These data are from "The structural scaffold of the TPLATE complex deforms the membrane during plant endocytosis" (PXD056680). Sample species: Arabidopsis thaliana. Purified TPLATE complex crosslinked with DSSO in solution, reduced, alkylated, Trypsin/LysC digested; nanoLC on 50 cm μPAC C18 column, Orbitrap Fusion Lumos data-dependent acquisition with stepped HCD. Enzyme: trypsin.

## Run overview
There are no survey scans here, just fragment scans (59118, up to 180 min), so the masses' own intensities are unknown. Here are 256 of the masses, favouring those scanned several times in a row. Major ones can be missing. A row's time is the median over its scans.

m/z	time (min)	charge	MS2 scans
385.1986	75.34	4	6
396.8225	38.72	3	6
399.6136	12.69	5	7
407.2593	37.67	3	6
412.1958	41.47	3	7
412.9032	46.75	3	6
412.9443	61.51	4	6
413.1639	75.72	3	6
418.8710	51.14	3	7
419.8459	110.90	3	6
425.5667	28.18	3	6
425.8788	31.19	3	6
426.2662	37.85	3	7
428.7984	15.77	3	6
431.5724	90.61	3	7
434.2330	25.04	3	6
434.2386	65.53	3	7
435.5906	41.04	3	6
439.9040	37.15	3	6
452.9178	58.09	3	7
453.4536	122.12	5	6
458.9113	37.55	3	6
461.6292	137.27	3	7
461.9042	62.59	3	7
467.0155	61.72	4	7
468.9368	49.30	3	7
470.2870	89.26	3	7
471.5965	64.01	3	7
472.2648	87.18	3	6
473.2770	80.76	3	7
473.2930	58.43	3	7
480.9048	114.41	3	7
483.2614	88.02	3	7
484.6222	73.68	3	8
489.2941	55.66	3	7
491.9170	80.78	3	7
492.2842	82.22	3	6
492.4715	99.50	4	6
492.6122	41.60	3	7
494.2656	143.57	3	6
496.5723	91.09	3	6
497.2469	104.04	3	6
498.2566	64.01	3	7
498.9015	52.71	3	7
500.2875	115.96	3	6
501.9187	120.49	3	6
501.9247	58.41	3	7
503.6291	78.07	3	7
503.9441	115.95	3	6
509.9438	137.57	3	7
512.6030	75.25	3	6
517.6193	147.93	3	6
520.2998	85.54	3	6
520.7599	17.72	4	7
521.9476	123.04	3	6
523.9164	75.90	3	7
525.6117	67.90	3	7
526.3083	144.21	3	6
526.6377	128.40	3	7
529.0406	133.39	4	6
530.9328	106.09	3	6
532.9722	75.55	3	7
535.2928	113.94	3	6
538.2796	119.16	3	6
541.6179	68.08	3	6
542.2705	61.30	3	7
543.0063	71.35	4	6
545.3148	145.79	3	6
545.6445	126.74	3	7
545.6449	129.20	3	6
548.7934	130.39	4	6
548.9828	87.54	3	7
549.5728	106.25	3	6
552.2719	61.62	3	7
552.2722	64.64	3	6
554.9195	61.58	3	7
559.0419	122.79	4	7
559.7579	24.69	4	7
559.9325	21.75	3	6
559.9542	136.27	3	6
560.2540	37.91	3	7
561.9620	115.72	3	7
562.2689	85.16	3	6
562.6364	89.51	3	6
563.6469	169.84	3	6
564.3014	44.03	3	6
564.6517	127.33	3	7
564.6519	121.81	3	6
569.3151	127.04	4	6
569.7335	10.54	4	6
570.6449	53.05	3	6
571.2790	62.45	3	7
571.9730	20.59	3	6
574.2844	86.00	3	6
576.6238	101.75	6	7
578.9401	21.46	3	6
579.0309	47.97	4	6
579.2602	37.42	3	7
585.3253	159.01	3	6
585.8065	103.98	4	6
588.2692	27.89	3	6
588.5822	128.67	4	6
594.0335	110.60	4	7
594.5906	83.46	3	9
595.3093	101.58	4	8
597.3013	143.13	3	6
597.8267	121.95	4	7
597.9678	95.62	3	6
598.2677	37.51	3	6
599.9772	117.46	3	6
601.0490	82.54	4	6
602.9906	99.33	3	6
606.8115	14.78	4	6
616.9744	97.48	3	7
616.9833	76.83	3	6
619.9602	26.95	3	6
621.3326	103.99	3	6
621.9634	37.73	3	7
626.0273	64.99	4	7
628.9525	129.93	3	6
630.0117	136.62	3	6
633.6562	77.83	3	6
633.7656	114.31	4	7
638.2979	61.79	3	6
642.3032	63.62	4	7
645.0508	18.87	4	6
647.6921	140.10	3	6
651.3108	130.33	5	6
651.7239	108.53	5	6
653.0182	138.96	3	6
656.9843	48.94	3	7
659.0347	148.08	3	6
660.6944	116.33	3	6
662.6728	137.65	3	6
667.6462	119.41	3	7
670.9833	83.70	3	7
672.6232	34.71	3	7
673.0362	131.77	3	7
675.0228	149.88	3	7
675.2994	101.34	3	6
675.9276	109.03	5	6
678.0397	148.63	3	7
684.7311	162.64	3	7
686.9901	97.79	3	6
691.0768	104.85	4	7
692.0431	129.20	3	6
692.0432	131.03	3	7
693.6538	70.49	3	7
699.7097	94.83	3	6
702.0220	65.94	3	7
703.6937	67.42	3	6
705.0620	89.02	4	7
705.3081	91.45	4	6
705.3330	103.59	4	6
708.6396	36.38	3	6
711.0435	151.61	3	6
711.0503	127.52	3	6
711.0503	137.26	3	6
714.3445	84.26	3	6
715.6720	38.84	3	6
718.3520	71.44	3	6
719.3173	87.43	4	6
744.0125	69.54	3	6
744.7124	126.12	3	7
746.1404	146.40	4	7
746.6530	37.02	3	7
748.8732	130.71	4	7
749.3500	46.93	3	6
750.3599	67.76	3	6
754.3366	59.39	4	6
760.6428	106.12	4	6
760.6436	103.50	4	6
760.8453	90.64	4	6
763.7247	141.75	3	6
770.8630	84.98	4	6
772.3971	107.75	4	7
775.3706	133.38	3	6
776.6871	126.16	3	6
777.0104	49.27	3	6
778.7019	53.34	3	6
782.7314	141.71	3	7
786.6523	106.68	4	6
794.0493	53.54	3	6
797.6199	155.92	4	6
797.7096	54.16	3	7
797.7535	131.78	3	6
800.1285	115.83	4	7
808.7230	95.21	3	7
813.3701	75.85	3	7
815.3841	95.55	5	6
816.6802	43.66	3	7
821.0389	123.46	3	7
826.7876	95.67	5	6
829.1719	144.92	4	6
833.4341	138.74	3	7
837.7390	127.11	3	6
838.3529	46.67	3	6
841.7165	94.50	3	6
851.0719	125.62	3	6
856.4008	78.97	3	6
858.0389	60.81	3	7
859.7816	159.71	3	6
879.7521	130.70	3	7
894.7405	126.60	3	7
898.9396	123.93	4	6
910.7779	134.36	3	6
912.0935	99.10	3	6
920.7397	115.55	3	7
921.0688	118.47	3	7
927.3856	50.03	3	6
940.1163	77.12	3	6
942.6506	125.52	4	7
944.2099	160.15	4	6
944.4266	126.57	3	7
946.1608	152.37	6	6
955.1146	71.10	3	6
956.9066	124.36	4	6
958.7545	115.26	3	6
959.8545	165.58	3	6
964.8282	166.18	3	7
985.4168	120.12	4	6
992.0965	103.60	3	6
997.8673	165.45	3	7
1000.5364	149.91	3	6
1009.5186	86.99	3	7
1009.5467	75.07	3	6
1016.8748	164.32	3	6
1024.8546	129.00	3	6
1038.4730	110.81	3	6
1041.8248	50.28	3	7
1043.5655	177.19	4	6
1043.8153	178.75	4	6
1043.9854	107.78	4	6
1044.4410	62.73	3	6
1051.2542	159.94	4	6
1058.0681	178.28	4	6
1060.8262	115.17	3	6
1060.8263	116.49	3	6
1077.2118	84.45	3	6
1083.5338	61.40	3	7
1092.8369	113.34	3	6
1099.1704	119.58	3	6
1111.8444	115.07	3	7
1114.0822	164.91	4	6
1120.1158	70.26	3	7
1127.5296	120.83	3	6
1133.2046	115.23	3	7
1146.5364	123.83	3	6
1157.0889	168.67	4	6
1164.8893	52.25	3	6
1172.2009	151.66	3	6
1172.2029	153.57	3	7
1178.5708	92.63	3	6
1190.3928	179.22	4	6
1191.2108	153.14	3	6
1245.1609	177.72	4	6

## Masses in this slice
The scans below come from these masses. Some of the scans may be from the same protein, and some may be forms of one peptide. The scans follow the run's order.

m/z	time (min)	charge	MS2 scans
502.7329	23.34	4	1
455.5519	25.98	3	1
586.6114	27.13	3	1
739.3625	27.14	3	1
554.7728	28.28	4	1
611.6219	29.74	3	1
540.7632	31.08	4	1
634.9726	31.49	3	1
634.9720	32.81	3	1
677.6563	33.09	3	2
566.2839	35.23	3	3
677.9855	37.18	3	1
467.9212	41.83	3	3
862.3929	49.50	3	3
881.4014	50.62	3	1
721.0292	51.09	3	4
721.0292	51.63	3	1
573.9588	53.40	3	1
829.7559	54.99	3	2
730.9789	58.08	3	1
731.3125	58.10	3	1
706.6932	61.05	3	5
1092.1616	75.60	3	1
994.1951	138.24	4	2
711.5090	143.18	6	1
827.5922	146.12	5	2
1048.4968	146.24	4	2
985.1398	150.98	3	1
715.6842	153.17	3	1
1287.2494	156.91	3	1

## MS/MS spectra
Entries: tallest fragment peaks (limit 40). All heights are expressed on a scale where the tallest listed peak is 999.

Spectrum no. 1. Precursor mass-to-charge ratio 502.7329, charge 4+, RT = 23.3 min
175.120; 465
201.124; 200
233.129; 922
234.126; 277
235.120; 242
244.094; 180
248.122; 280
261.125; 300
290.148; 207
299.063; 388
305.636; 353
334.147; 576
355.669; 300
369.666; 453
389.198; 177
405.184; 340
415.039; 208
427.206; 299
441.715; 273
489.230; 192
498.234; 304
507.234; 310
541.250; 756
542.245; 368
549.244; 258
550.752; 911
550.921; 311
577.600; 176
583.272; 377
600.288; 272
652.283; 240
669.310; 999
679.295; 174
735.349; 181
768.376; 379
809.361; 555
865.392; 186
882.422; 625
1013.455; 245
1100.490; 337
Interpretation: PYPHDGAAVSMNVQNHDR [firm]
Protein: RAF-like serine/threonine-protein kinase 20 (RAF20, Q9SAJ2)
Marked peaks:
669.310 y5
233.129 a2
550.752 y9^2
541.250 y4
882.422 y7
334.147 b6^2
809.361 b8
175.120 y1
369.666 b7^2
768.376 y6
583.272 y16^3
305.636 b5^2
405.184 b8^2
1100.490 y9
550.921 y15^3
507.234 y8^2
498.234 b10^2
261.125 b2
427.206 y3
248.122 b4^2
441.715 y7^2
600.288 y10^2
549.244 internal-PHDGAA
1013.455 y8
235.120 internal-PH
652.283 y5-NH3
290.148 y2
489.230 b10-H2O^2
865.392 y7-NH3
244.094 internal-DGA

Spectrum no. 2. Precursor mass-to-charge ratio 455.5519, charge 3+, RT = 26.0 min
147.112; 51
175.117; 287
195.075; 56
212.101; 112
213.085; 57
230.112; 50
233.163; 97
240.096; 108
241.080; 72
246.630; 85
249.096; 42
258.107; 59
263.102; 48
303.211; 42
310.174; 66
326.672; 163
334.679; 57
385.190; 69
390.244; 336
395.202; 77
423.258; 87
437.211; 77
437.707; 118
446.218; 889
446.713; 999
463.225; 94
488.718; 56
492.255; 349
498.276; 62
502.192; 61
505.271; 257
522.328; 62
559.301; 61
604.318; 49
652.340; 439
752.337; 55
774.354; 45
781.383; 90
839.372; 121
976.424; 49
Interpretation: LFQHSMEPGYR [firm]
Protein: RAF-like serine/threonine-protein kinase 20 (RAF20, Q9SAJ2)
Marked peaks:
492.255 y4
175.117 y1
839.372 y7
233.163 a2
246.630 y4^2
395.202 y3
488.718 y8^2
752.337 y6
976.424 y8

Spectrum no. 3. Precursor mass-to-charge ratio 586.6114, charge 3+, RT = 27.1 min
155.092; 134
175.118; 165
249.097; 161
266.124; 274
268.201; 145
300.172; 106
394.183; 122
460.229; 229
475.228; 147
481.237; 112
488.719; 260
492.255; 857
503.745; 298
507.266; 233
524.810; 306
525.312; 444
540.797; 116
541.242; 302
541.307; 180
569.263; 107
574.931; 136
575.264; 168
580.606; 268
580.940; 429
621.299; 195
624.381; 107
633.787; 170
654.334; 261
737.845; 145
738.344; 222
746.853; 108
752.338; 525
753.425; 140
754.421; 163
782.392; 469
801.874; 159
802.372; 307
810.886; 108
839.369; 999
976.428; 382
Relative to scan 2, this peptide measures about 393.18 Da heavier. Recurring here: scan 2's y1, y4, y6, y7, y8 and y8^2.
Interpretation: HQQLFQHSMEPGYR [firm]
Protein: RAF-like serine/threonine-protein kinase 20 (RAF20, Q9SAJ2)
Marked peaks:
839.369 y7
492.255 y4
752.338 y6
782.392 b6
580.940 precursor-H2O^3 isotope
976.428 y8
802.372 y13-NH3^2
503.745 b8^2
266.124 b2
580.606 precursor-H2O^3
654.334 b5
488.719 y8^2
507.266 b4
460.229 b7^2
738.344 y12-NH3^2
621.299 y5
633.787 b10^2
175.118 y1
249.097 b2-NH3
801.874 y13-H2O^2
475.228 y4-NH3
737.845 y12-H2O^2
394.183 b3
746.853 y12^2
810.886 y13^2
569.263 b9^2

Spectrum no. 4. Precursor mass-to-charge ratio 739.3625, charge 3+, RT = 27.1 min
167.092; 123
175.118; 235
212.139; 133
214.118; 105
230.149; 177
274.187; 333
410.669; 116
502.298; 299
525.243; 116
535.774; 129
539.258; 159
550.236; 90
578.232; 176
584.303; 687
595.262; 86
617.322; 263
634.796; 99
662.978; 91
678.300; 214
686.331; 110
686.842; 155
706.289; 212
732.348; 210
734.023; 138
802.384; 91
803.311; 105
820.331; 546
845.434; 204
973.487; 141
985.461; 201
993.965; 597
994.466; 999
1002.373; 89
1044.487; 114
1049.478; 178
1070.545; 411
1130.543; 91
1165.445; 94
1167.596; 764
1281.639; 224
Interpretation: KTPGNDH[Carbamidomethyl]QNPPQIDDVEVR [fair]
Protein: RAF-like serine/threonine-protein kinase 20 (RAF20, Q9SAJ2), if the peptide is right
Marked peaks:
994.466 y17^2 isotope
1167.596 y10
584.303 y10^2
993.965 y17^2
1070.545 y9
274.187 y2
502.298 y4
617.322 y5
175.118 y1
1281.639 y11
706.289 internal-PGNDH[Carbamidomethyl]Q
732.348 y6
845.434 y7
985.461 y17-NH3^2
1049.478 b9
230.149 b2
578.232 internal-PGNDH[Carbamidomethyl]
973.487 y8
212.139 b2-H2O
535.774 y9^2
525.243 b9^2
1044.487 y18^2
662.978 y17^3
802.384 y13^2

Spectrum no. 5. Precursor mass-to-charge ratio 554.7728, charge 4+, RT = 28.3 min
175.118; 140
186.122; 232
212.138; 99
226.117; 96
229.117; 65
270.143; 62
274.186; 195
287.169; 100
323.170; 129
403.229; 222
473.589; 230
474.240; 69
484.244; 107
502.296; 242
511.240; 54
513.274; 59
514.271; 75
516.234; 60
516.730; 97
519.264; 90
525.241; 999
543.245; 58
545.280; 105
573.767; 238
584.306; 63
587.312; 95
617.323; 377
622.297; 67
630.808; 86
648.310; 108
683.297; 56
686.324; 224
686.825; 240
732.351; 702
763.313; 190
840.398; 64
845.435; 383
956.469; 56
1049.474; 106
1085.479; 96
Interpretation: [Carbamidomethyl]-KTPGNDHQNPPQIDDVEVR [fair] / K[Carbamidomethyl]TPGNDHQNPPQIDDVEVR [speculative]
The site of the modification is ambiguous.
Protein: RAF-like serine/threonine-protein kinase 20 (RAF20, Q9SAJ2)
Marked peaks, assuming the first:
525.241 b9^2
732.351 y6
845.435 y7
617.323 y5
502.296 y4
686.825 b12^2 isotope
573.767 b10^2
186.122 b1
686.324 b12^2
403.229 y3
274.186 y2
175.118 y1
323.170 internal-PPQ
648.310 b17^3
1049.474 b9
287.169 b2
516.730 b9-NH3^2
226.117 internal-PQ
622.297 b11^2
229.117 internal-ID
584.306 y10^2
270.143 b2-NH3
516.234 b9-H2O^2
956.469 y8-NH3

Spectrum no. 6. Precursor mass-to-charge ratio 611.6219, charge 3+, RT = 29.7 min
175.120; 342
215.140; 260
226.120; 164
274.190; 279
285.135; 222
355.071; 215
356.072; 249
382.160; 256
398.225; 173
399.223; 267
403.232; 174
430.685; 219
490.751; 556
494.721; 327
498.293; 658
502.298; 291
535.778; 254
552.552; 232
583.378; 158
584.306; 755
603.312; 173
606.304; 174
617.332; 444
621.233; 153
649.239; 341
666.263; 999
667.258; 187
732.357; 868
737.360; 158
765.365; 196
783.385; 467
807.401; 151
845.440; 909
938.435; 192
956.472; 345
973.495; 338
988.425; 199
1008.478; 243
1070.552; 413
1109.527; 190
Interpretation: GNDHQNPPQIDDVEVR [firm]
Protein: RAF-like serine/threonine-protein kinase 20 (RAF20, Q9SAJ2)
Marked peaks:
666.263 b6
845.440 y7
732.357 y6
584.306 y10^2
617.332 y5
1070.552 y9
956.472 y8-NH3
175.120 y1
649.239 b6-NH3
973.495 y8
494.721 b9^2
502.298 y4
274.190 y2
382.160 b7^2
535.778 y9^2
430.685 b8^2
988.425 b9
765.365 y13-NH3^2
403.232 y3
226.120 internal-PQ

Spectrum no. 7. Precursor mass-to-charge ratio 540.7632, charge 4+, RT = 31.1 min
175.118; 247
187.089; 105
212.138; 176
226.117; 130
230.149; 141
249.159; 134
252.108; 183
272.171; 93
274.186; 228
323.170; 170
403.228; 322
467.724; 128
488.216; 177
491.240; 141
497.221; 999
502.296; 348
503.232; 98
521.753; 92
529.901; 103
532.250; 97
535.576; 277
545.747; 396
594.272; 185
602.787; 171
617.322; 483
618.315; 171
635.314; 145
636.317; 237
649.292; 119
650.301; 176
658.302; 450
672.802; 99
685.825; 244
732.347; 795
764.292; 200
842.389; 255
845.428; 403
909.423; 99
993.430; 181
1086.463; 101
Interpretation: KTPGN[Deamidated]DHQNPPQIDDVEVR [tentative] / KTPGNDHQN[Deamidated]PPQIDDVEVR [tentative] / KTPGNDHQ[Deamidated]NPPQIDDVEVR [speculative]
The site of the modification is ambiguous.
Protein: RAF-like serine/threonine-protein kinase 20 (RAF20, Q9SAJ2)
Marked peaks, assuming the first:
497.221 b9^2
732.347 y6
617.322 y5
658.302 b12^2
845.428 y7
545.747 b10^2
502.296 y4
403.228 y3
175.118 y1
274.186 y2
594.272 b11^2
993.430 b9
488.216 b9-H2O^2
212.138 b2-H2O
323.170 internal-PPQ
230.149 b2
226.117 internal-PQ
649.292 b12-H2O^2

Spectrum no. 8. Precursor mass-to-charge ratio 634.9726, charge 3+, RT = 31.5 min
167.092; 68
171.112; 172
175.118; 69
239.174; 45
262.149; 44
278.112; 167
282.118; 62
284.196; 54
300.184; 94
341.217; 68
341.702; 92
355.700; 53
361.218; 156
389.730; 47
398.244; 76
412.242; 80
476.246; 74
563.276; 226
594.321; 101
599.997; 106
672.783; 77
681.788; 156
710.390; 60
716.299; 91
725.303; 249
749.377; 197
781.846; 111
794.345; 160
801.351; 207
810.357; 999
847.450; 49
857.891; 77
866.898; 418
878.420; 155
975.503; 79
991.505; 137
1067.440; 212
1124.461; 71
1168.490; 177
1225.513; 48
Interpretation: GLIGISH[Carbamidomethyl]TGSEC[Carbamidomethyl]ASDVSR [tentative] / GLIGISHTGSE[Carbamidomethyl]C[Carbamidomethyl]ASDVSR [speculative]
The site of the modification is ambiguous.
Protein: RAF-like serine/threonine-protein kinase 20 (RAF20, Q9SAJ2), if the peptide is right
Marked peaks, assuming the first:
810.357 y15^2
866.898 y16^2
725.303 y13^2
563.276 y5
1067.440 y10
801.351 y15-H2O^2
1168.490 y11
171.112 b2
794.345 y7
361.218 y3
681.788 y12^2
781.846 y14^2
716.299 y13-H2O^2
672.783 y12-H2O^2
857.891 y16-H2O^2
476.246 y4
175.118 y1
341.217 b4
282.118 internal-SH[Carbamidomethyl]
284.196 b3
262.149 y2

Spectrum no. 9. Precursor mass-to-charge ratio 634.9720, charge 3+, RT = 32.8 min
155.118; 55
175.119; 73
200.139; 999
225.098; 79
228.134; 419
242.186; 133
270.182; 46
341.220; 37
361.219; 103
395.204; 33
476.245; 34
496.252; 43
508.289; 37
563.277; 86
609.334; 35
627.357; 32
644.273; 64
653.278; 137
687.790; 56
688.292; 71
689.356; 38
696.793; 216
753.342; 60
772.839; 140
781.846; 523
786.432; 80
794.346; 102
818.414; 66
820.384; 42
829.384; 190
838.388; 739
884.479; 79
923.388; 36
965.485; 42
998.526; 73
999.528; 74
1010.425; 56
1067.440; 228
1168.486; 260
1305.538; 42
Interpretation: [Carbamidomethyl]-GLIGISHTGSEC[Carbamidomethyl]ASDVSR [fair]
Protein: RAF-like serine/threonine-protein kinase 20 (RAF20, Q9SAJ2), if the peptide is right
Marked peaks:
200.139 a2
838.388 y16^2
781.846 y15^2
228.134 b2
1168.486 y11
1067.440 y10
696.793 y13^2
829.384 y16-H2O^2
772.839 y15-H2O^2
653.278 y12^2
361.219 y3
794.346 y7
563.277 y5
225.098 internal-SH
175.119 y1
688.292 y13-H2O^2 isotope
644.273 y12-H2O^2
753.342 y14^2
687.790 y13-H2O^2
1010.425 y9
1305.538 y12
341.220 b3
923.388 y8
476.245 y4
395.204 internal-GISH

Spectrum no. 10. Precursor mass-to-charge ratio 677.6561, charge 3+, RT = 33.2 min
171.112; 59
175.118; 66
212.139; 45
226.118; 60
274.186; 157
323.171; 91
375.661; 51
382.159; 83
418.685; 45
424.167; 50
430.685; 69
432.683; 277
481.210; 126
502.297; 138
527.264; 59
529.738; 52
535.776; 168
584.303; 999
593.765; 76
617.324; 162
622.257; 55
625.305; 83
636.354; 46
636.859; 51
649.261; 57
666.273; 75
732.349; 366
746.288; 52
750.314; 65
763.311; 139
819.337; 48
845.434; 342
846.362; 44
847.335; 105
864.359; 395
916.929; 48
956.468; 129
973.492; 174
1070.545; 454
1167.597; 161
Compared with scan 6, this peptide measures about 198.10 Da heavier. Shared peaks include scan 6's y4, y5, y6, y7, y8, y9, y9^2 and y10^2. Moved by the same mass, divided by the ion's charge: that scan's b6 to 864.359 (b8 here), b7^2 to 481.210 (b9^2 here), b8^2 to 529.738 (b10^2 here), b9^2 to 593.765 (b11^2 here).
Interpretation: TPGNDHQNPPQIDDVEVR [firm]
Protein: RAF-like serine/threonine-protein kinase 20 (RAF20, Q9SAJ2)
Marked peaks:
584.303 y10^2
1070.545 y9
864.359 b8
732.349 y6
845.434 y7
432.683 b8^2
973.492 y8
535.776 y9^2
617.324 y5
1167.597 y10
274.186 y2
502.297 y4
956.468 y8-NH3
481.210 b9^2
847.335 b8-NH3
323.171 internal-PPQ
593.765 b11^2
175.118 y1
750.314 b7
226.118 internal-PQ
527.264 y9-NH3^2
171.112 a2
622.257 b6
529.738 b10^2
375.661 b7^2
424.167 b8-NH3^2
916.929 y16^2

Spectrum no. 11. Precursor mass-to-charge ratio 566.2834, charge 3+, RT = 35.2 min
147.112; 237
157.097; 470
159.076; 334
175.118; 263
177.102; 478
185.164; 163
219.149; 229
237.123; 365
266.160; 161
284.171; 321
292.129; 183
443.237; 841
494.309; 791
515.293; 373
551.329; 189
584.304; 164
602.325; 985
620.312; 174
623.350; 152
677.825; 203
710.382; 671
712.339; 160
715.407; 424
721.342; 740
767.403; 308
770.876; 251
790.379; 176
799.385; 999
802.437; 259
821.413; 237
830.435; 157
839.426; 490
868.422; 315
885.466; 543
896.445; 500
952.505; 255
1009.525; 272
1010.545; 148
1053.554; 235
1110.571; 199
Interpretation: VGVSDE[Carbamidomethyl]TLESEPLHK [fair]
Protein: RAF-like serine/threonine-protein kinase 20 (RAF20, Q9SAJ2), if the peptide is right
Marked peaks:
799.385 y14^2
494.309 y4
721.342 y12^2
710.382 y6
839.426 y7
157.097 b2
284.171 y2
952.505 y8
770.876 y13^2
147.112 y1
821.413 y7-H2O
1053.554 y9
677.825 y11^2
790.379 y14-H2O^2
620.312 y10^2
266.160 y2-H2O
712.339 y12-H2O^2
623.350 y5

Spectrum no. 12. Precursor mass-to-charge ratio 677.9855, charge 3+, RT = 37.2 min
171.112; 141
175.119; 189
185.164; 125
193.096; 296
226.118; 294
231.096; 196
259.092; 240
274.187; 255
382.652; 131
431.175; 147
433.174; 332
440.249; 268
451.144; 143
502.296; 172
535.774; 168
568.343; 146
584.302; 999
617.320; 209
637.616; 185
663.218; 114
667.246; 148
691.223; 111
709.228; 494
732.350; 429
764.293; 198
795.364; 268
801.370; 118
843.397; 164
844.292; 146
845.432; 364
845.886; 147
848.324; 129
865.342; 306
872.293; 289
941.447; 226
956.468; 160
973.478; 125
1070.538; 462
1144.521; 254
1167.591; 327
Against scan 10, the neutral mass is about 0.99 Da heavier. Recurring here: that scan's y4, y5, y6, y7, y9, y9^2, y10 and y10^2. Moved by the same mass, divided by the ion's charge: scan 10's b8 to 865.342, b8^2 to 433.174.
Interpretation: TPGN[Deamidated]DHQNPPQIDDVEVR [tentative] / TPGNDHQN[Deamidated]PPQIDDVEVR [speculative] / TPGNDHQ[Deamidated]NPPQIDDVEVR [speculative]
The site of the modification is ambiguous.
Protein: RAF-like serine/threonine-protein kinase 20 (RAF20, Q9SAJ2)
Marked peaks, assuming the first:
584.302 y10^2
1070.538 y9
732.350 y6
845.432 y7
433.174 b8^2
1167.591 y10
865.342 b8
226.118 internal-PQ
274.187 y2
617.320 y5
175.119 y1
502.296 y4
535.774 y9^2
956.468 y8-NH3
171.112 a2

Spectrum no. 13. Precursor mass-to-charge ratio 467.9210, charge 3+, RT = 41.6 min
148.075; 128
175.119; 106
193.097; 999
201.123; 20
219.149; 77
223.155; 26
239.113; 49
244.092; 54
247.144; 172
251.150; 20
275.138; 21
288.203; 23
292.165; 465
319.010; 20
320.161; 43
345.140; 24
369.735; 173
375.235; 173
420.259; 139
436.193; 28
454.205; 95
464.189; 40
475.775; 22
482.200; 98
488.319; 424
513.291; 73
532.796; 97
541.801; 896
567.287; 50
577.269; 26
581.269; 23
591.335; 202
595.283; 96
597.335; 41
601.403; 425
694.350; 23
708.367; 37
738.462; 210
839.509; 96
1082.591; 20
Interpretation: [Carbamidomethyl]-YVGGETHIISIR [good]
Protein: RAF-like serine/threonine-protein kinase 20 (RAF20, Q9SAJ2)
Marked peaks:
193.097 a1
541.801 y10^2
292.165 a2
601.403 y5
488.319 y4
738.462 y6
591.335 y11^2
375.235 y3
369.735 y6^2
420.259 y7^2
175.119 y1
532.796 y10-H2O^2
839.509 y7
513.291 y9^2
244.092 internal-GGE
239.113 internal-TH
320.161 b2
223.155 internal-HI-CO
345.140 internal-GGET
288.203 y2
475.775 y8-H2O^2
1082.591 y10
201.123 internal-IS
251.150 internal-HI

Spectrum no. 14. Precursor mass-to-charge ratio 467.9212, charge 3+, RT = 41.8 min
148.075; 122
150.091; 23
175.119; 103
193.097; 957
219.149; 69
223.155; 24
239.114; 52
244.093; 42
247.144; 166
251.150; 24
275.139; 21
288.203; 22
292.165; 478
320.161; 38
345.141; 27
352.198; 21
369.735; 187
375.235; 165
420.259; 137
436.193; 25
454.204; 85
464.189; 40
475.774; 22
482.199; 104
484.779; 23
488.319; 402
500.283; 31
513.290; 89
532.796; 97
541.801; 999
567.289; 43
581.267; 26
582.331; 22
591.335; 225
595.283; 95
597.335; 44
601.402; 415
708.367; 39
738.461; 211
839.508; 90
Same precursor as scan 13 and at about the same time. Shared peaks include scan 13's y5, y6, y6^2, y7, y7^2, y9^2, y10^2 and y11^2.
Interpretation: [Carbamidomethyl]-YVGGETHIISIR [good]
Protein: RAF-like serine/threonine-protein kinase 20 (RAF20, Q9SAJ2)
Marked peaks:
541.801 y10^2
193.097 a1
292.165 a2
601.402 y5
488.319 y4
591.335 y11^2
738.461 y6
369.735 y6^2
375.235 y3
420.259 y7^2
175.119 y1
532.796 y10-H2O^2
839.508 y7
513.290 y9^2
239.114 internal-TH
244.093 internal-GGE
320.161 b2
345.141 internal-GGET
223.155 internal-HI-CO
251.150 internal-HI
484.779 y8^2
288.203 y2
582.331 y11-H2O^2
475.774 y8-H2O^2
352.198 internal-THI

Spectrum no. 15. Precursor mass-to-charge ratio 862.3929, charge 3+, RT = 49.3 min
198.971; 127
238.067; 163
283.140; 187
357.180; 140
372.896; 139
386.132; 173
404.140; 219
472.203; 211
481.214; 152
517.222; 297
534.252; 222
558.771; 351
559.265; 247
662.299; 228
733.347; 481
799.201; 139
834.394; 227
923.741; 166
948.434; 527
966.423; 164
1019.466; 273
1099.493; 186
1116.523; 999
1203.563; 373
Interpretation: SDNSLSSQFVTSESPANTAQQDSGK [good]
Protein: RAF-like serine/threonine-protein kinase 20 (RAF20, Q9SAJ2)
Marked peaks:
1116.523 y11
948.434 y9
733.347 y7
1203.563 y12
558.771 y11^2
517.222 b5
1019.466 y10
662.299 y6
834.394 y8
534.252 y5
404.140 b4
283.140 internal-PAN
1099.493 y11-NH3
386.132 b4-H2O
966.423 b9

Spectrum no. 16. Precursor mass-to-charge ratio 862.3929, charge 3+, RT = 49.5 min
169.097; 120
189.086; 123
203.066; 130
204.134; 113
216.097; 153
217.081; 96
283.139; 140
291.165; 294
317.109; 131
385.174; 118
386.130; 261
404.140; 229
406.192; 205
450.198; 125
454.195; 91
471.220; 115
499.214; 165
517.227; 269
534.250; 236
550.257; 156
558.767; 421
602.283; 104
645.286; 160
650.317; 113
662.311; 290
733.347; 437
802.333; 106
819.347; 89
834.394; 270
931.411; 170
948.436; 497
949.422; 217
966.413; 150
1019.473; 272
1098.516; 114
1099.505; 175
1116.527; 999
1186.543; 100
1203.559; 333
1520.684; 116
The same precursor as scan 15 and at about the same time. Shared peaks include that scan's y6, y7, y8, y9, y10, y11, y11^2 and y12.
Interpretation: SDNSLSSQFVTSESPANTAQQDSGK [firm]
Protein: RAF-like serine/threonine-protein kinase 20 (RAF20, Q9SAJ2)
Marked peaks:
1116.527 y11
948.436 y9
733.347 y7
558.767 y11^2
1203.559 y12
291.165 y3
662.311 y6
1019.473 y10
834.394 y8
517.227 b5
386.130 b4-H2O
534.250 y5
404.140 b4
406.192 y4
1099.505 y11-NH3
931.411 y9-NH3
499.214 b5-H2O
645.286 y6-NH3
550.257 y11-NH3^2
216.097 internal-SQ
966.413 b9
283.139 internal-PAN
317.109 b3
203.066 b2
450.198 internal-SSQF
189.086 internal-TS
169.097 internal-PA
385.174 internal-ESPA
1520.684 y15
1098.516 y11-H2O
204.134 y2
602.283 y12^2
1186.543 y12-NH3
217.081 internal-SE
819.347 b8

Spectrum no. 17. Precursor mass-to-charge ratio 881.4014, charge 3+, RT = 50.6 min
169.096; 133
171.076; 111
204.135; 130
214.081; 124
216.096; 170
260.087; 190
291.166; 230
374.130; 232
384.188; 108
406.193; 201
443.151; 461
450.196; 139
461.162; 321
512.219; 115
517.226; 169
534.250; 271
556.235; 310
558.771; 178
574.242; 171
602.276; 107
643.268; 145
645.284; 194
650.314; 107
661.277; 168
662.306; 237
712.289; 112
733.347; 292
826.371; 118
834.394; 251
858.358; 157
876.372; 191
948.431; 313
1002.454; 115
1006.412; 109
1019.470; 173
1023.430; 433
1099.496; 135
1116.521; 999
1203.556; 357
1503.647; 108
Against scan 15, the neutral mass is about 57.03 Da heavier. Shared peaks include that scan's y6, y7, y8, y9, y10, y11, y11^2 and y12. Moved by the same mass: that scan's b4 to 461.162, b5 to 574.242, b9 to 1023.430.
Interpretation: [Carbamidomethyl]-SDNSLSSQFVTSESPANTAQQDSGK [fair]
Protein: RAF-like serine/threonine-protein kinase 20 (RAF20, Q9SAJ2), if the peptide is right
Marked peaks:
1116.521 y11
443.151 b4-H2O
1023.430 b9
1203.556 y12
461.162 b4
948.431 y9
556.235 b5-H2O
733.347 y7
534.250 y5
834.394 y8
662.306 y6
374.130 b3
291.166 y3
406.193 y4
645.284 y6-NH3
876.372 b8
260.087 b2
558.771 y11^2
1019.470 y10
574.242 b5
216.096 internal-SQ
517.226 y5-NH3
661.277 b6
858.358 b8-H2O
643.268 b6-H2O
450.196 internal-SSQF
1099.496 y11-NH3
169.096 internal-PA
204.135 y2
1002.454 y10-NH3
1006.412 b9-NH3
1503.647 y15-NH3
384.188 internal-PANT
602.276 y12^2

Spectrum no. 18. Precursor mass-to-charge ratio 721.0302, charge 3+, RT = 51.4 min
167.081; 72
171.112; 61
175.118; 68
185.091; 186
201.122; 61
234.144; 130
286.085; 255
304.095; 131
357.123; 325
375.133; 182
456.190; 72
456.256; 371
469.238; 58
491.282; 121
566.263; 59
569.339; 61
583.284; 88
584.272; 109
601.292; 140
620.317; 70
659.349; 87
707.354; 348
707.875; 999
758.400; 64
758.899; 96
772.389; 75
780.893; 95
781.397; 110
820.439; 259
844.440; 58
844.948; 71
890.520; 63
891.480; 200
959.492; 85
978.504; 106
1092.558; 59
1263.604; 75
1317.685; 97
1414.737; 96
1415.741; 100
Interpretation: [Carbamyl]-EMAVATTPPSQDAHLLPPSR [tentative]
Protein: RAF-like serine/threonine-protein kinase 20 (RAF20, Q9SAJ2), if the peptide is right
Marked peaks:
707.875 y13^2
456.256 y4
357.123 b3-H2O
286.085 b2-H2O
185.091 internal-PS
375.133 b3
304.095 b2
1415.741 y13 isotope
1317.685 y12
1414.737 y13
758.899 y14^2 isotope
659.349 y12^2
456.190 b4-H2O
167.081 internal-PS-H2O
844.948 y16^2 isotope
175.118 y1
758.400 y14^2
890.520 y8
569.339 y5
171.112 internal-AV
844.440 y16^2

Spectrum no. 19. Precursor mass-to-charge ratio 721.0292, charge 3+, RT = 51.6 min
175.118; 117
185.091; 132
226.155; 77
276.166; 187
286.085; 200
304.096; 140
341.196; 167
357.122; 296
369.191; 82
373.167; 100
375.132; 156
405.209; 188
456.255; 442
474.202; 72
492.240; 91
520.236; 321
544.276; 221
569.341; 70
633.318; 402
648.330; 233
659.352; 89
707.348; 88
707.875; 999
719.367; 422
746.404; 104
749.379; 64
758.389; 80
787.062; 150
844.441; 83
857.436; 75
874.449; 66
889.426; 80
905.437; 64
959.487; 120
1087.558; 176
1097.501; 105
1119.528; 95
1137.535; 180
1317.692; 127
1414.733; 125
Interpretation: [Carbamyl]-EMAVATTPPSQDAHLLPPSR [speculative]
Protein: RAF-like serine/threonine-protein kinase 20 (RAF20, Q9SAJ2), if the peptide is right
Marked peaks:
707.875 y13^2
456.255 y4
357.122 b3-H2O
286.085 b2-H2O
276.166 y5-H2O^2
341.196 y3-H2O
375.132 b3
304.096 b2
185.091 internal-PS
1317.692 y12
1414.733 y13
175.118 y1
659.352 y12^2
844.441 y16^2
758.389 y14^2
474.202 b4
569.341 y5

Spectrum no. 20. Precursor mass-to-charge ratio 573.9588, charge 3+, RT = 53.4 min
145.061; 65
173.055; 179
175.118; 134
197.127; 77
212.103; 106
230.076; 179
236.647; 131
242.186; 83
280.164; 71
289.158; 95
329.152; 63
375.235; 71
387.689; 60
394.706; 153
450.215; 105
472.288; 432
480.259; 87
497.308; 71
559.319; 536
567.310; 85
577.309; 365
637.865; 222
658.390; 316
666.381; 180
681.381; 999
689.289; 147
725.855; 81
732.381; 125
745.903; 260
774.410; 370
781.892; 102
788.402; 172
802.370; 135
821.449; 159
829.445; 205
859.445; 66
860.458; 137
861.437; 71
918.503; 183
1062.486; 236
Interpretation: DGGESSRLPYVSPLSR [firm]
Protein: RAF-like serine/threonine-protein kinase 20 (RAF20, Q9SAJ2)
Marked peaks:
681.381 y12^2
559.319 y5
472.288 y4
774.410 y14^2
658.390 y6
745.903 y13^2
1062.486 b10
637.865 y11^2
918.503 y8
230.076 b3
173.055 b2
821.449 y7
689.289 b7
802.370 b8
175.118 y1
236.647 y4^2
450.215 b9^2
280.164 y5^2
375.235 y3
145.061 a2

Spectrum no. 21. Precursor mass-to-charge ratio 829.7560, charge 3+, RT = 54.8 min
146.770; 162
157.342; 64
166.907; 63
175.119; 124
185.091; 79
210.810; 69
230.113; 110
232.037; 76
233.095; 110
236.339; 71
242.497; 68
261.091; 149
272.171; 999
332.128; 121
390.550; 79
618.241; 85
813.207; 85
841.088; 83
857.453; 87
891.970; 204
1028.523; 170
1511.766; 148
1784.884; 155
Interpretation: EMAVATTPPSQDAHLLPPSRDPR selected as M+1 [good]
Protein: RAF-like serine/threonine-protein kinase 20 (RAF20, Q9SAJ2)
Marked peaks:
272.171 y2
891.970 y16^2
1028.523 y19^2
261.091 b2
175.119 y1
332.128 b3
233.095 a2
185.091 internal-PS

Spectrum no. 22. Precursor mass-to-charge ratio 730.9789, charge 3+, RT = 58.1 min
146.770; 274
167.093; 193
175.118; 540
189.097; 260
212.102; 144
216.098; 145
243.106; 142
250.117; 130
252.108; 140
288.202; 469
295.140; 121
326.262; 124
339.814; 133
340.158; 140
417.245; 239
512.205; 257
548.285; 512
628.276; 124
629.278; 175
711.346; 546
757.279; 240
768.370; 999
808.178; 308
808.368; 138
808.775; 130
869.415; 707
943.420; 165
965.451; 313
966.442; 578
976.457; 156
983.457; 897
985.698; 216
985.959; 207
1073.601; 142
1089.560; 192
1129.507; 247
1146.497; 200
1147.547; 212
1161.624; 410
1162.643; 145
Interpretation: SSNPNGAGDMNYNTGYMELR [good]
Protein: RAF-like serine/threonine-protein kinase 20 (RAF20, Q9SAJ2)
Marked peaks:
768.370 y6
983.457 y8
869.415 y7
966.442 y8-NH3
711.346 y5
175.118 y1
548.285 y4
288.202 y2
965.451 y8-H2O
512.205 internal-PNGAGD
417.245 y3
216.098 internal-NT
212.102 internal-NP
243.106 internal-NGA
340.158 internal-PNGA

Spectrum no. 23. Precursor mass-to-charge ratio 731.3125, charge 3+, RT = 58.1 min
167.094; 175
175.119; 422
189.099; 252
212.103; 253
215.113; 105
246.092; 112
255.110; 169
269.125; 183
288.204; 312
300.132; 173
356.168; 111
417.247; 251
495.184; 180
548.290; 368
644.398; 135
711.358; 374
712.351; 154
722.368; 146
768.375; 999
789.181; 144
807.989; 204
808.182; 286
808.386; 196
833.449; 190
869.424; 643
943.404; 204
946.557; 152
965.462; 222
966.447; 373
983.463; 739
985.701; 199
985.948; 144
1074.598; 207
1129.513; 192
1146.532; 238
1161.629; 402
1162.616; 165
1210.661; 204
Interpretation: SSNPNGAGDMNYNTGYMELR selected as M+1 [good]
Protein: RAF-like serine/threonine-protein kinase 20 (RAF20, Q9SAJ2)
Marked peaks:
768.375 y6
983.463 y8
869.424 y7
175.119 y1
711.358 y5
966.447 y8-NH3
548.290 y4
288.204 y2
212.103 internal-NP
417.247 y3
1146.532 y9
965.462 y8-H2O
943.404 y17-NH3^2
1129.513 y9-NH3
269.125 internal-PNG
300.132 internal-NGAG
246.092 internal-MN

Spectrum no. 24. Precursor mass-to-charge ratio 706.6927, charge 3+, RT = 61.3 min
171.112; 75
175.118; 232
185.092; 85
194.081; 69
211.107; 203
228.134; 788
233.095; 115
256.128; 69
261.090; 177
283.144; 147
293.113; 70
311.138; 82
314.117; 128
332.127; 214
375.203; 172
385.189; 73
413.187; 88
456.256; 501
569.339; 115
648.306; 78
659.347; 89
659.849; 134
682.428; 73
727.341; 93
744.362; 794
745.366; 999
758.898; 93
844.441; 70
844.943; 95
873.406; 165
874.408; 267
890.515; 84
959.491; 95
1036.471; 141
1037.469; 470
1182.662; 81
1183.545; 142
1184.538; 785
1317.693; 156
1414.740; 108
Interpretation: EMAVATTPPSQDAHLLPPSR [firm]
Protein: RAF-like serine/threonine-protein kinase 20 (RAF20, Q9SAJ2)
Marked peaks:
456.256 y4
175.118 y1
332.127 b3
261.090 b2
1317.693 y12
659.849 y12^2 isotope
314.117 b3-H2O
569.339 y5
233.095 a2
1414.740 y13
844.943 y16^2 isotope
659.347 y12^2
413.187 b4-H2O
890.515 y8
682.428 y6
844.441 y16^2

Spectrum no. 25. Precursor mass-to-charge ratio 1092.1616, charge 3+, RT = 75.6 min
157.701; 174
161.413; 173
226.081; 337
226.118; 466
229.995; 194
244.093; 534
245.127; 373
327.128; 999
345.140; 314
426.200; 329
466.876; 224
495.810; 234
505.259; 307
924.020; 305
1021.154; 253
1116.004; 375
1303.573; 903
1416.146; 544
Interpretation: NETVPQPFMPDQTGSASANMRPPNSN[Deamidated]GSDVK [tentative]
Protein: RAF-like serine/threonine-protein kinase 20 (RAF20, Q9SAJ2), if the peptide is right
Marked peaks:
327.128 b3-H2O
1303.573 y25^2
1416.146 y27^2
244.093 b2
226.118 internal-PQ
1116.004 y22^2
245.127 internal-PF
226.081 b2-H2O
426.200 b4-H2O
345.140 b3
505.259 y5

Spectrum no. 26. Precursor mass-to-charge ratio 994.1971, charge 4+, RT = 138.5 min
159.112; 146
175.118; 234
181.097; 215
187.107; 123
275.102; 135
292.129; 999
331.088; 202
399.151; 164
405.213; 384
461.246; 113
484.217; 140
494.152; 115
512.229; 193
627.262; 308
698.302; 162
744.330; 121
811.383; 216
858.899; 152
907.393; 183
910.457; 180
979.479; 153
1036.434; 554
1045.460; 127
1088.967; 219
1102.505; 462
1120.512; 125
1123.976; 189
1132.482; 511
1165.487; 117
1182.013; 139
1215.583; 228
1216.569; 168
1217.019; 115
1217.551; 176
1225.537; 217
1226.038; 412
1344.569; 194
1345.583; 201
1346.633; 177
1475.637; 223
Interpretation: YQLPGEDLDALVSVSSEEDLQNMLEEYNEMENRGG [tentative]
Protein: RAF-like serine/threonine-protein kinase 20 (RAF20, Q9SAJ2), if the peptide is right
Marked peaks:
292.129 b2
1102.505 b10
405.213 b3
627.262 internal-PGEDLD
1215.583 b11
399.151 internal-PGED
275.102 b2-NH3

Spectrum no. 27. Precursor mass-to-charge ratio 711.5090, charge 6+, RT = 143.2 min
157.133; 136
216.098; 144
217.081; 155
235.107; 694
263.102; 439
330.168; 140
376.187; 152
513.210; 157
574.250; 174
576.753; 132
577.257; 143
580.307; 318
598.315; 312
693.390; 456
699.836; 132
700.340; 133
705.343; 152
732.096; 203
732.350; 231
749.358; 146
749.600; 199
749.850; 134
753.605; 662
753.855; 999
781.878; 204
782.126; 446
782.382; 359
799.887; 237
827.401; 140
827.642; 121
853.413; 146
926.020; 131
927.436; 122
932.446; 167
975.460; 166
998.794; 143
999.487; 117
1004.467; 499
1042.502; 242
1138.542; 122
Interpretation: DFLSEIFSQAISEDTSTVRPYPHDGAAVSMN[Deamidated]VQNHDRK selected as M+1 [speculative] / DFLSEIFSQAISEDTSTVRPYPHDGAAVSMNVQN[Deamidated]HDRK selected as M+1 [speculative] / DFLSEIFSQAISEDTSTVRPYPHDGAAVSMNVQ[Deamidated]NHDRK selected as M+1 [speculative]
Protein: RAF-like serine/threonine-protein kinase 20 (RAF20, Q9SAJ2), if the peptide is right
Marked peaks, assuming the first:
235.107 a2
263.102 b2
1042.502 y28^3
574.250 b5-H2O
513.210 internal-YPHD
705.343 b6
376.187 b3
330.168 internal-LSE
700.340 y12^2
1138.542 b10

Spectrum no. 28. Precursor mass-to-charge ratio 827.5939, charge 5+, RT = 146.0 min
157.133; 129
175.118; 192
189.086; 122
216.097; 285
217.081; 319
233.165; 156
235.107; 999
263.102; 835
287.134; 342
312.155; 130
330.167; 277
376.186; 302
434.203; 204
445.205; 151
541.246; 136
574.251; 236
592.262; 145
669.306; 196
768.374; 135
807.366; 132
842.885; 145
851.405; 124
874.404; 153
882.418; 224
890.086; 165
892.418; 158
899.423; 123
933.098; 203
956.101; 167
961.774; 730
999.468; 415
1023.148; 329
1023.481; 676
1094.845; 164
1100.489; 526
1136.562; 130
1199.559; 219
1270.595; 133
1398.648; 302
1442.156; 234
Against scan 1, this peptide measures about 2126.03 Da heavier. Shared peaks include that scan's y1, y4, y5, y6, y7 and y9.
Interpretation: DFLSEIFSQAISEDTSTVRPYPHDGAAVSMNVQNHDR [firm]
Protein: RAF-like serine/threonine-protein kinase 20 (RAF20, Q9SAJ2)
Marked peaks:
235.107 a2
263.102 b2
961.774 y26^3
1023.481 y28^3 isotope
1100.489 y9
999.468 y27^3
287.134 internal-SQA
1023.148 y28^3
217.081 internal-SE
376.186 b3
1398.648 y13
216.097 internal-SQ
330.167 internal-LSE
574.251 b5-H2O
1442.156 y26^2
882.418 y7
1199.559 y10
434.203 internal-FSQA
669.306 y5
175.118 y1
1094.845 y30^3
874.404 y16^2
445.205 b4-H2O
592.262 b5
541.246 y4
768.374 y6
1270.595 y11
312.155 internal-LSE-H2O
851.405 y23^3
189.086 internal-TS

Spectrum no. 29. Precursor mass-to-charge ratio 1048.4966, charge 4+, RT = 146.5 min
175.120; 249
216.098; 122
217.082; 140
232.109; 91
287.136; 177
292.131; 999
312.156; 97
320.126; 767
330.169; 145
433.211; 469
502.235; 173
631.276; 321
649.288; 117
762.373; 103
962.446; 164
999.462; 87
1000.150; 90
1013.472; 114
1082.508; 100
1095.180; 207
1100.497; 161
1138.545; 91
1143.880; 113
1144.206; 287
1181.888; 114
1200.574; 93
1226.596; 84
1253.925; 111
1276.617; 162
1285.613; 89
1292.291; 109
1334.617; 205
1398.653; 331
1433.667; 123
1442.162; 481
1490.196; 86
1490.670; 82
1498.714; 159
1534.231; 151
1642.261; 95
Interpretation: [Carbamidomethyl]-DFLSEIFSQAISEDTSTVRPYPHDGAAVSMNVQNHDR [tentative]
Protein: RAF-like serine/threonine-protein kinase 20 (RAF20, Q9SAJ2), if the peptide is right
Marked peaks:
292.131 a2
320.126 b2
1442.162 y26^2
433.211 b3
1398.653 y13
631.276 b5-H2O
1144.206 y31^3 isotope
175.120 y1
287.136 internal-SQA
502.235 b4-H2O
1276.617 y23^2
1100.497 y9
1498.714 y27^2
1534.231 y28^2
330.169 internal-LSE
217.082 internal-SE
1433.667 y26-NH3^2
216.098 internal-SQ
649.288 b5
1013.472 y8
1143.880 y31^3
762.373 b6
1082.508 y19^2
312.156 internal-LSE-H2O
999.462 y27^3
1490.196 y27-NH3^2

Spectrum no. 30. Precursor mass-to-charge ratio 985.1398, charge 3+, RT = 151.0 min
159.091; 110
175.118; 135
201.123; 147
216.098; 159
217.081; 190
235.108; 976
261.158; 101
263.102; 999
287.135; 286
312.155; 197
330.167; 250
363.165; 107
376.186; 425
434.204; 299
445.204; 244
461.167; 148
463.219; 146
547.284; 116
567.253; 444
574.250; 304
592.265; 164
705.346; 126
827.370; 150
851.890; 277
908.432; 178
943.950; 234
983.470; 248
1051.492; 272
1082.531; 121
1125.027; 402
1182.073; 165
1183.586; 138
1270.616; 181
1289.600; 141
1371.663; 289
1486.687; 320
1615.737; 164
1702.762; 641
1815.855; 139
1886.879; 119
Relative to scan 28, the neutral mass is about 1180.54 Da lighter. Recurring here: that scan's b2, b3 and b5. Shifted by that mass, divided by the ion's charge: scan 28's y26^2 to 851.890 (y16^2 here).
Interpretation: DFLSEIFSQAISEDTSTVRPYPHDGAA [good]
Protein: RAF-like serine/threonine-protein kinase 20 (RAF20, Q9SAJ2)
Marked peaks:
263.102 b2
235.108 a2
1702.762 y16
567.253 y6
376.186 b3
1125.027 y21^2
1486.687 y14
574.250 b5-H2O
434.204 internal-FSQA
1371.663 y13
287.135 internal-SQA
851.890 y16^2
1051.492 y20^2
330.167 internal-LSE
983.470 y9
445.204 b4-H2O
943.950 y18^2
312.155 internal-LSE-H2O
217.081 internal-SE
1270.616 y12
908.432 y17^2
592.265 b5
1615.737 y15
216.098 internal-SQ
827.370 y8
201.123 internal-LS
463.219 b4
1289.600 y24^2
1815.855 y17
1183.586 y11
705.346 b6
1082.531 y10
1886.879 y18
363.165 internal-FSQ
261.158 internal-FL

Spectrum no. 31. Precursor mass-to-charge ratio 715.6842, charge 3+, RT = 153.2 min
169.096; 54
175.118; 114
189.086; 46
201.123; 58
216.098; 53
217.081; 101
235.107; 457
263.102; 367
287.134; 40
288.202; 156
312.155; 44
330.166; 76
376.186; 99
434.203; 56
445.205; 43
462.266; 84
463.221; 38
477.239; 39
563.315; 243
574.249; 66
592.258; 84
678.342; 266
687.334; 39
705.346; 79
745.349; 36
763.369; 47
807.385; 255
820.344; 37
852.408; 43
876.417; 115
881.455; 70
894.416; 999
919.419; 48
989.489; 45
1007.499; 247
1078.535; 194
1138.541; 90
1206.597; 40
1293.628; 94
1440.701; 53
Relative to scan 30, the neutral mass is about 808.37 Da lighter. Recurring here: scan 30's b2, b3, b4, b5 and b6. Shifted by that mass: that scan's y15 to 807.385 (y7 here), y17 to 1007.499 (y9 here), y18 to 1078.535 (y10 here).
Interpretation: DFLSEIFSQAISEDTSTVR [firm]
Protein: RAF-like serine/threonine-protein kinase 20 (RAF20, Q9SAJ2)
Marked peaks:
894.416 y8
235.107 a2
263.102 b2
678.342 y6
807.385 y7
1007.499 y9
563.315 y5
1078.535 y10
175.118 y1
217.081 internal-SE
376.186 b3
1293.628 y12
1138.541 b10
462.266 y4
592.258 b5
705.346 b6
330.166 internal-LSE
574.249 b5-H2O
201.123 internal-LS
434.203 internal-FSQA
216.098 internal-SQ
1440.701 y13
189.086 internal-TS
989.489 y9-H2O
312.155 internal-LSE-H2O
445.205 b4-H2O
852.408 b7
287.134 internal-SQA
1206.597 y11
687.334 b6-H2O
463.221 b4

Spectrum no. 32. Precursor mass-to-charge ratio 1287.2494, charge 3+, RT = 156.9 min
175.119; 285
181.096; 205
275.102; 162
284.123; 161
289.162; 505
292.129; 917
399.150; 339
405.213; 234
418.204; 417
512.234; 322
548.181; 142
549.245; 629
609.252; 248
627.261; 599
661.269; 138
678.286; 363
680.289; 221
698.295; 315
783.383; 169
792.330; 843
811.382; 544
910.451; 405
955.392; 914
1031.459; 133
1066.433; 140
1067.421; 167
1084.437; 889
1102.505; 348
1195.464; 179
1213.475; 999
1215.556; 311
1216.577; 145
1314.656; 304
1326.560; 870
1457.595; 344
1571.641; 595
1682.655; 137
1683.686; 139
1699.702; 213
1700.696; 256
Interpretation: YQLPGEDLDALVSVSSEEDLQNMLEEYNEMENR [firm]
Protein: RAF-like serine/threonine-protein kinase 20 (RAF20, Q9SAJ2)
Marked peaks:
1213.475 y9
292.129 b2
955.392 y7
1084.437 y8
1326.560 y10
792.330 y6
549.245 y4
627.261 internal-PGEDLD
1571.641 y12
289.162 y2
418.204 y3
678.286 y5
1102.505 b10
1457.595 y11
399.150 internal-PGED
512.234 internal-PGEDL
1314.656 b12
175.119 y1
1700.696 y13 isotope
405.213 b3
1699.702 y13
1195.464 y9-H2O
275.102 b2-NH3
284.123 internal-PGE
1066.433 y8-H2O
1031.459 b9

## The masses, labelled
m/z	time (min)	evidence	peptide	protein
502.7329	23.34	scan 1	PYPHDGAAVSMNVQNHDR	RAF20
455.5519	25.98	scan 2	LFQHSMEPGYR	RAF20
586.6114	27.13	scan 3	HQQLFQHSMEPGYR	RAF20
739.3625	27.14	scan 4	KTPGNDH[Carbamidomethyl]QNPPQIDDVEVR (uncertain)	RAF20, if the peptide is right
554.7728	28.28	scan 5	[Carbamidomethyl]-KTPGNDHQNPPQIDDVEVR (site uncertain)	RAF20
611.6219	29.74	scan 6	GNDHQNPPQIDDVEVR	RAF20
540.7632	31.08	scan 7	KTPGN[Deamidated]DHQNPPQIDDVEVR (site uncertain)	RAF20
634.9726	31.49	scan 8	GLIGISH[Carbamidomethyl]TGSEC[Carbamidomethyl]ASDVSR (only a guess)	RAF20, if the peptide is right
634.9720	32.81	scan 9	[Carbamidomethyl]-GLIGISHTGSEC[Carbamidomethyl]ASDVSR (uncertain)	RAF20, if the peptide is right
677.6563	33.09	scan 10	TPGNDHQNPPQIDDVEVR	RAF20
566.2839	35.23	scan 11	VGVSDE[Carbamidomethyl]TLESEPLHK (uncertain)	RAF20, if the peptide is right
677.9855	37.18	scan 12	TPGN[Deamidated]DHQNPPQIDDVEVR (site uncertain)	RAF20
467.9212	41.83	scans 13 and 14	[Carbamidomethyl]-YVGGETHIISIR	RAF20
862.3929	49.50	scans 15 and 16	SDNSLSSQFVTSESPANTAQQDSGK	RAF20
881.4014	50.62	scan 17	[Carbamidomethyl]-SDNSLSSQFVTSESPANTAQQDSGK (uncertain)	RAF20, if the peptide is right
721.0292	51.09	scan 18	[Carbamyl]-EMAVATTPPSQDAHLLPPSR (only a guess)	RAF20, if the peptide is right
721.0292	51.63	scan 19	[Carbamyl]-EMAVATTPPSQDAHLLPPSR (only a guess)	RAF20, if the peptide is right
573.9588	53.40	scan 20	DGGESSRLPYVSPLSR	RAF20
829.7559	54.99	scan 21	EMAVATTPPSQDAHLLPPSRDPR selected as M+1	RAF20
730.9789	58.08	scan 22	SSNPNGAGDMNYNTGYMELR	RAF20
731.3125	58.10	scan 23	SSNPNGAGDMNYNTGYMELR selected as M+1	RAF20
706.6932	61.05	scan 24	EMAVATTPPSQDAHLLPPSR	RAF20
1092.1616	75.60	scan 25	NETVPQPFMPDQTGSASANMRPPNSN[Deamidated]GSDVK (only a guess)	RAF20, if the peptide is right
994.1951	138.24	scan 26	YQLPGEDLDALVSVSSEEDLQNMLEEYNEMENRGG (uncertain)	RAF20, if the peptide is right
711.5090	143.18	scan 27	DFLSEIFSQAISEDTSTVRPYPHDGAAVSMN[Deamidated]VQNHDRK selected as M+1 (only a guess)	RAF20, if the peptide is right
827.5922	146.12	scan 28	DFLSEIFSQAISEDTSTVRPYPHDGAAVSMNVQNHDR	RAF20
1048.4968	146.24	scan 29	[Carbamidomethyl]-DFLSEIFSQAISEDTSTVRPYPHDGAAVSMNVQNHDR (only a guess)	RAF20, if the peptide is right
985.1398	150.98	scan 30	DFLSEIFSQAISEDTSTVRPYPHDGAA	RAF20
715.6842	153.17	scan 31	DFLSEIFSQAISEDTSTVR	RAF20
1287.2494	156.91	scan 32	YQLPGEDLDALVSVSSEEDLQNMLEEYNEMENR	RAF20

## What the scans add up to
- Scans 1, 2, 3, 5, 6, 7, 10, 12, 13, 14, 15, 16, 20, 21, 22, 23, 24, 28, 30, 31 and 32: 16 peptides of RAF-like serine/threonine-protein kinase 20 (RAF20, Q9SAJ2). These scans cover residues 6-19, 77-96, 198-209, 233-265, 527-545, 552-574, 655-679, 783-819 and 853-868 of its 1248 residues. Scans 4, 8, 9, 11, 17, 18, 19, 25, 26, 27 and 29 may belong here too.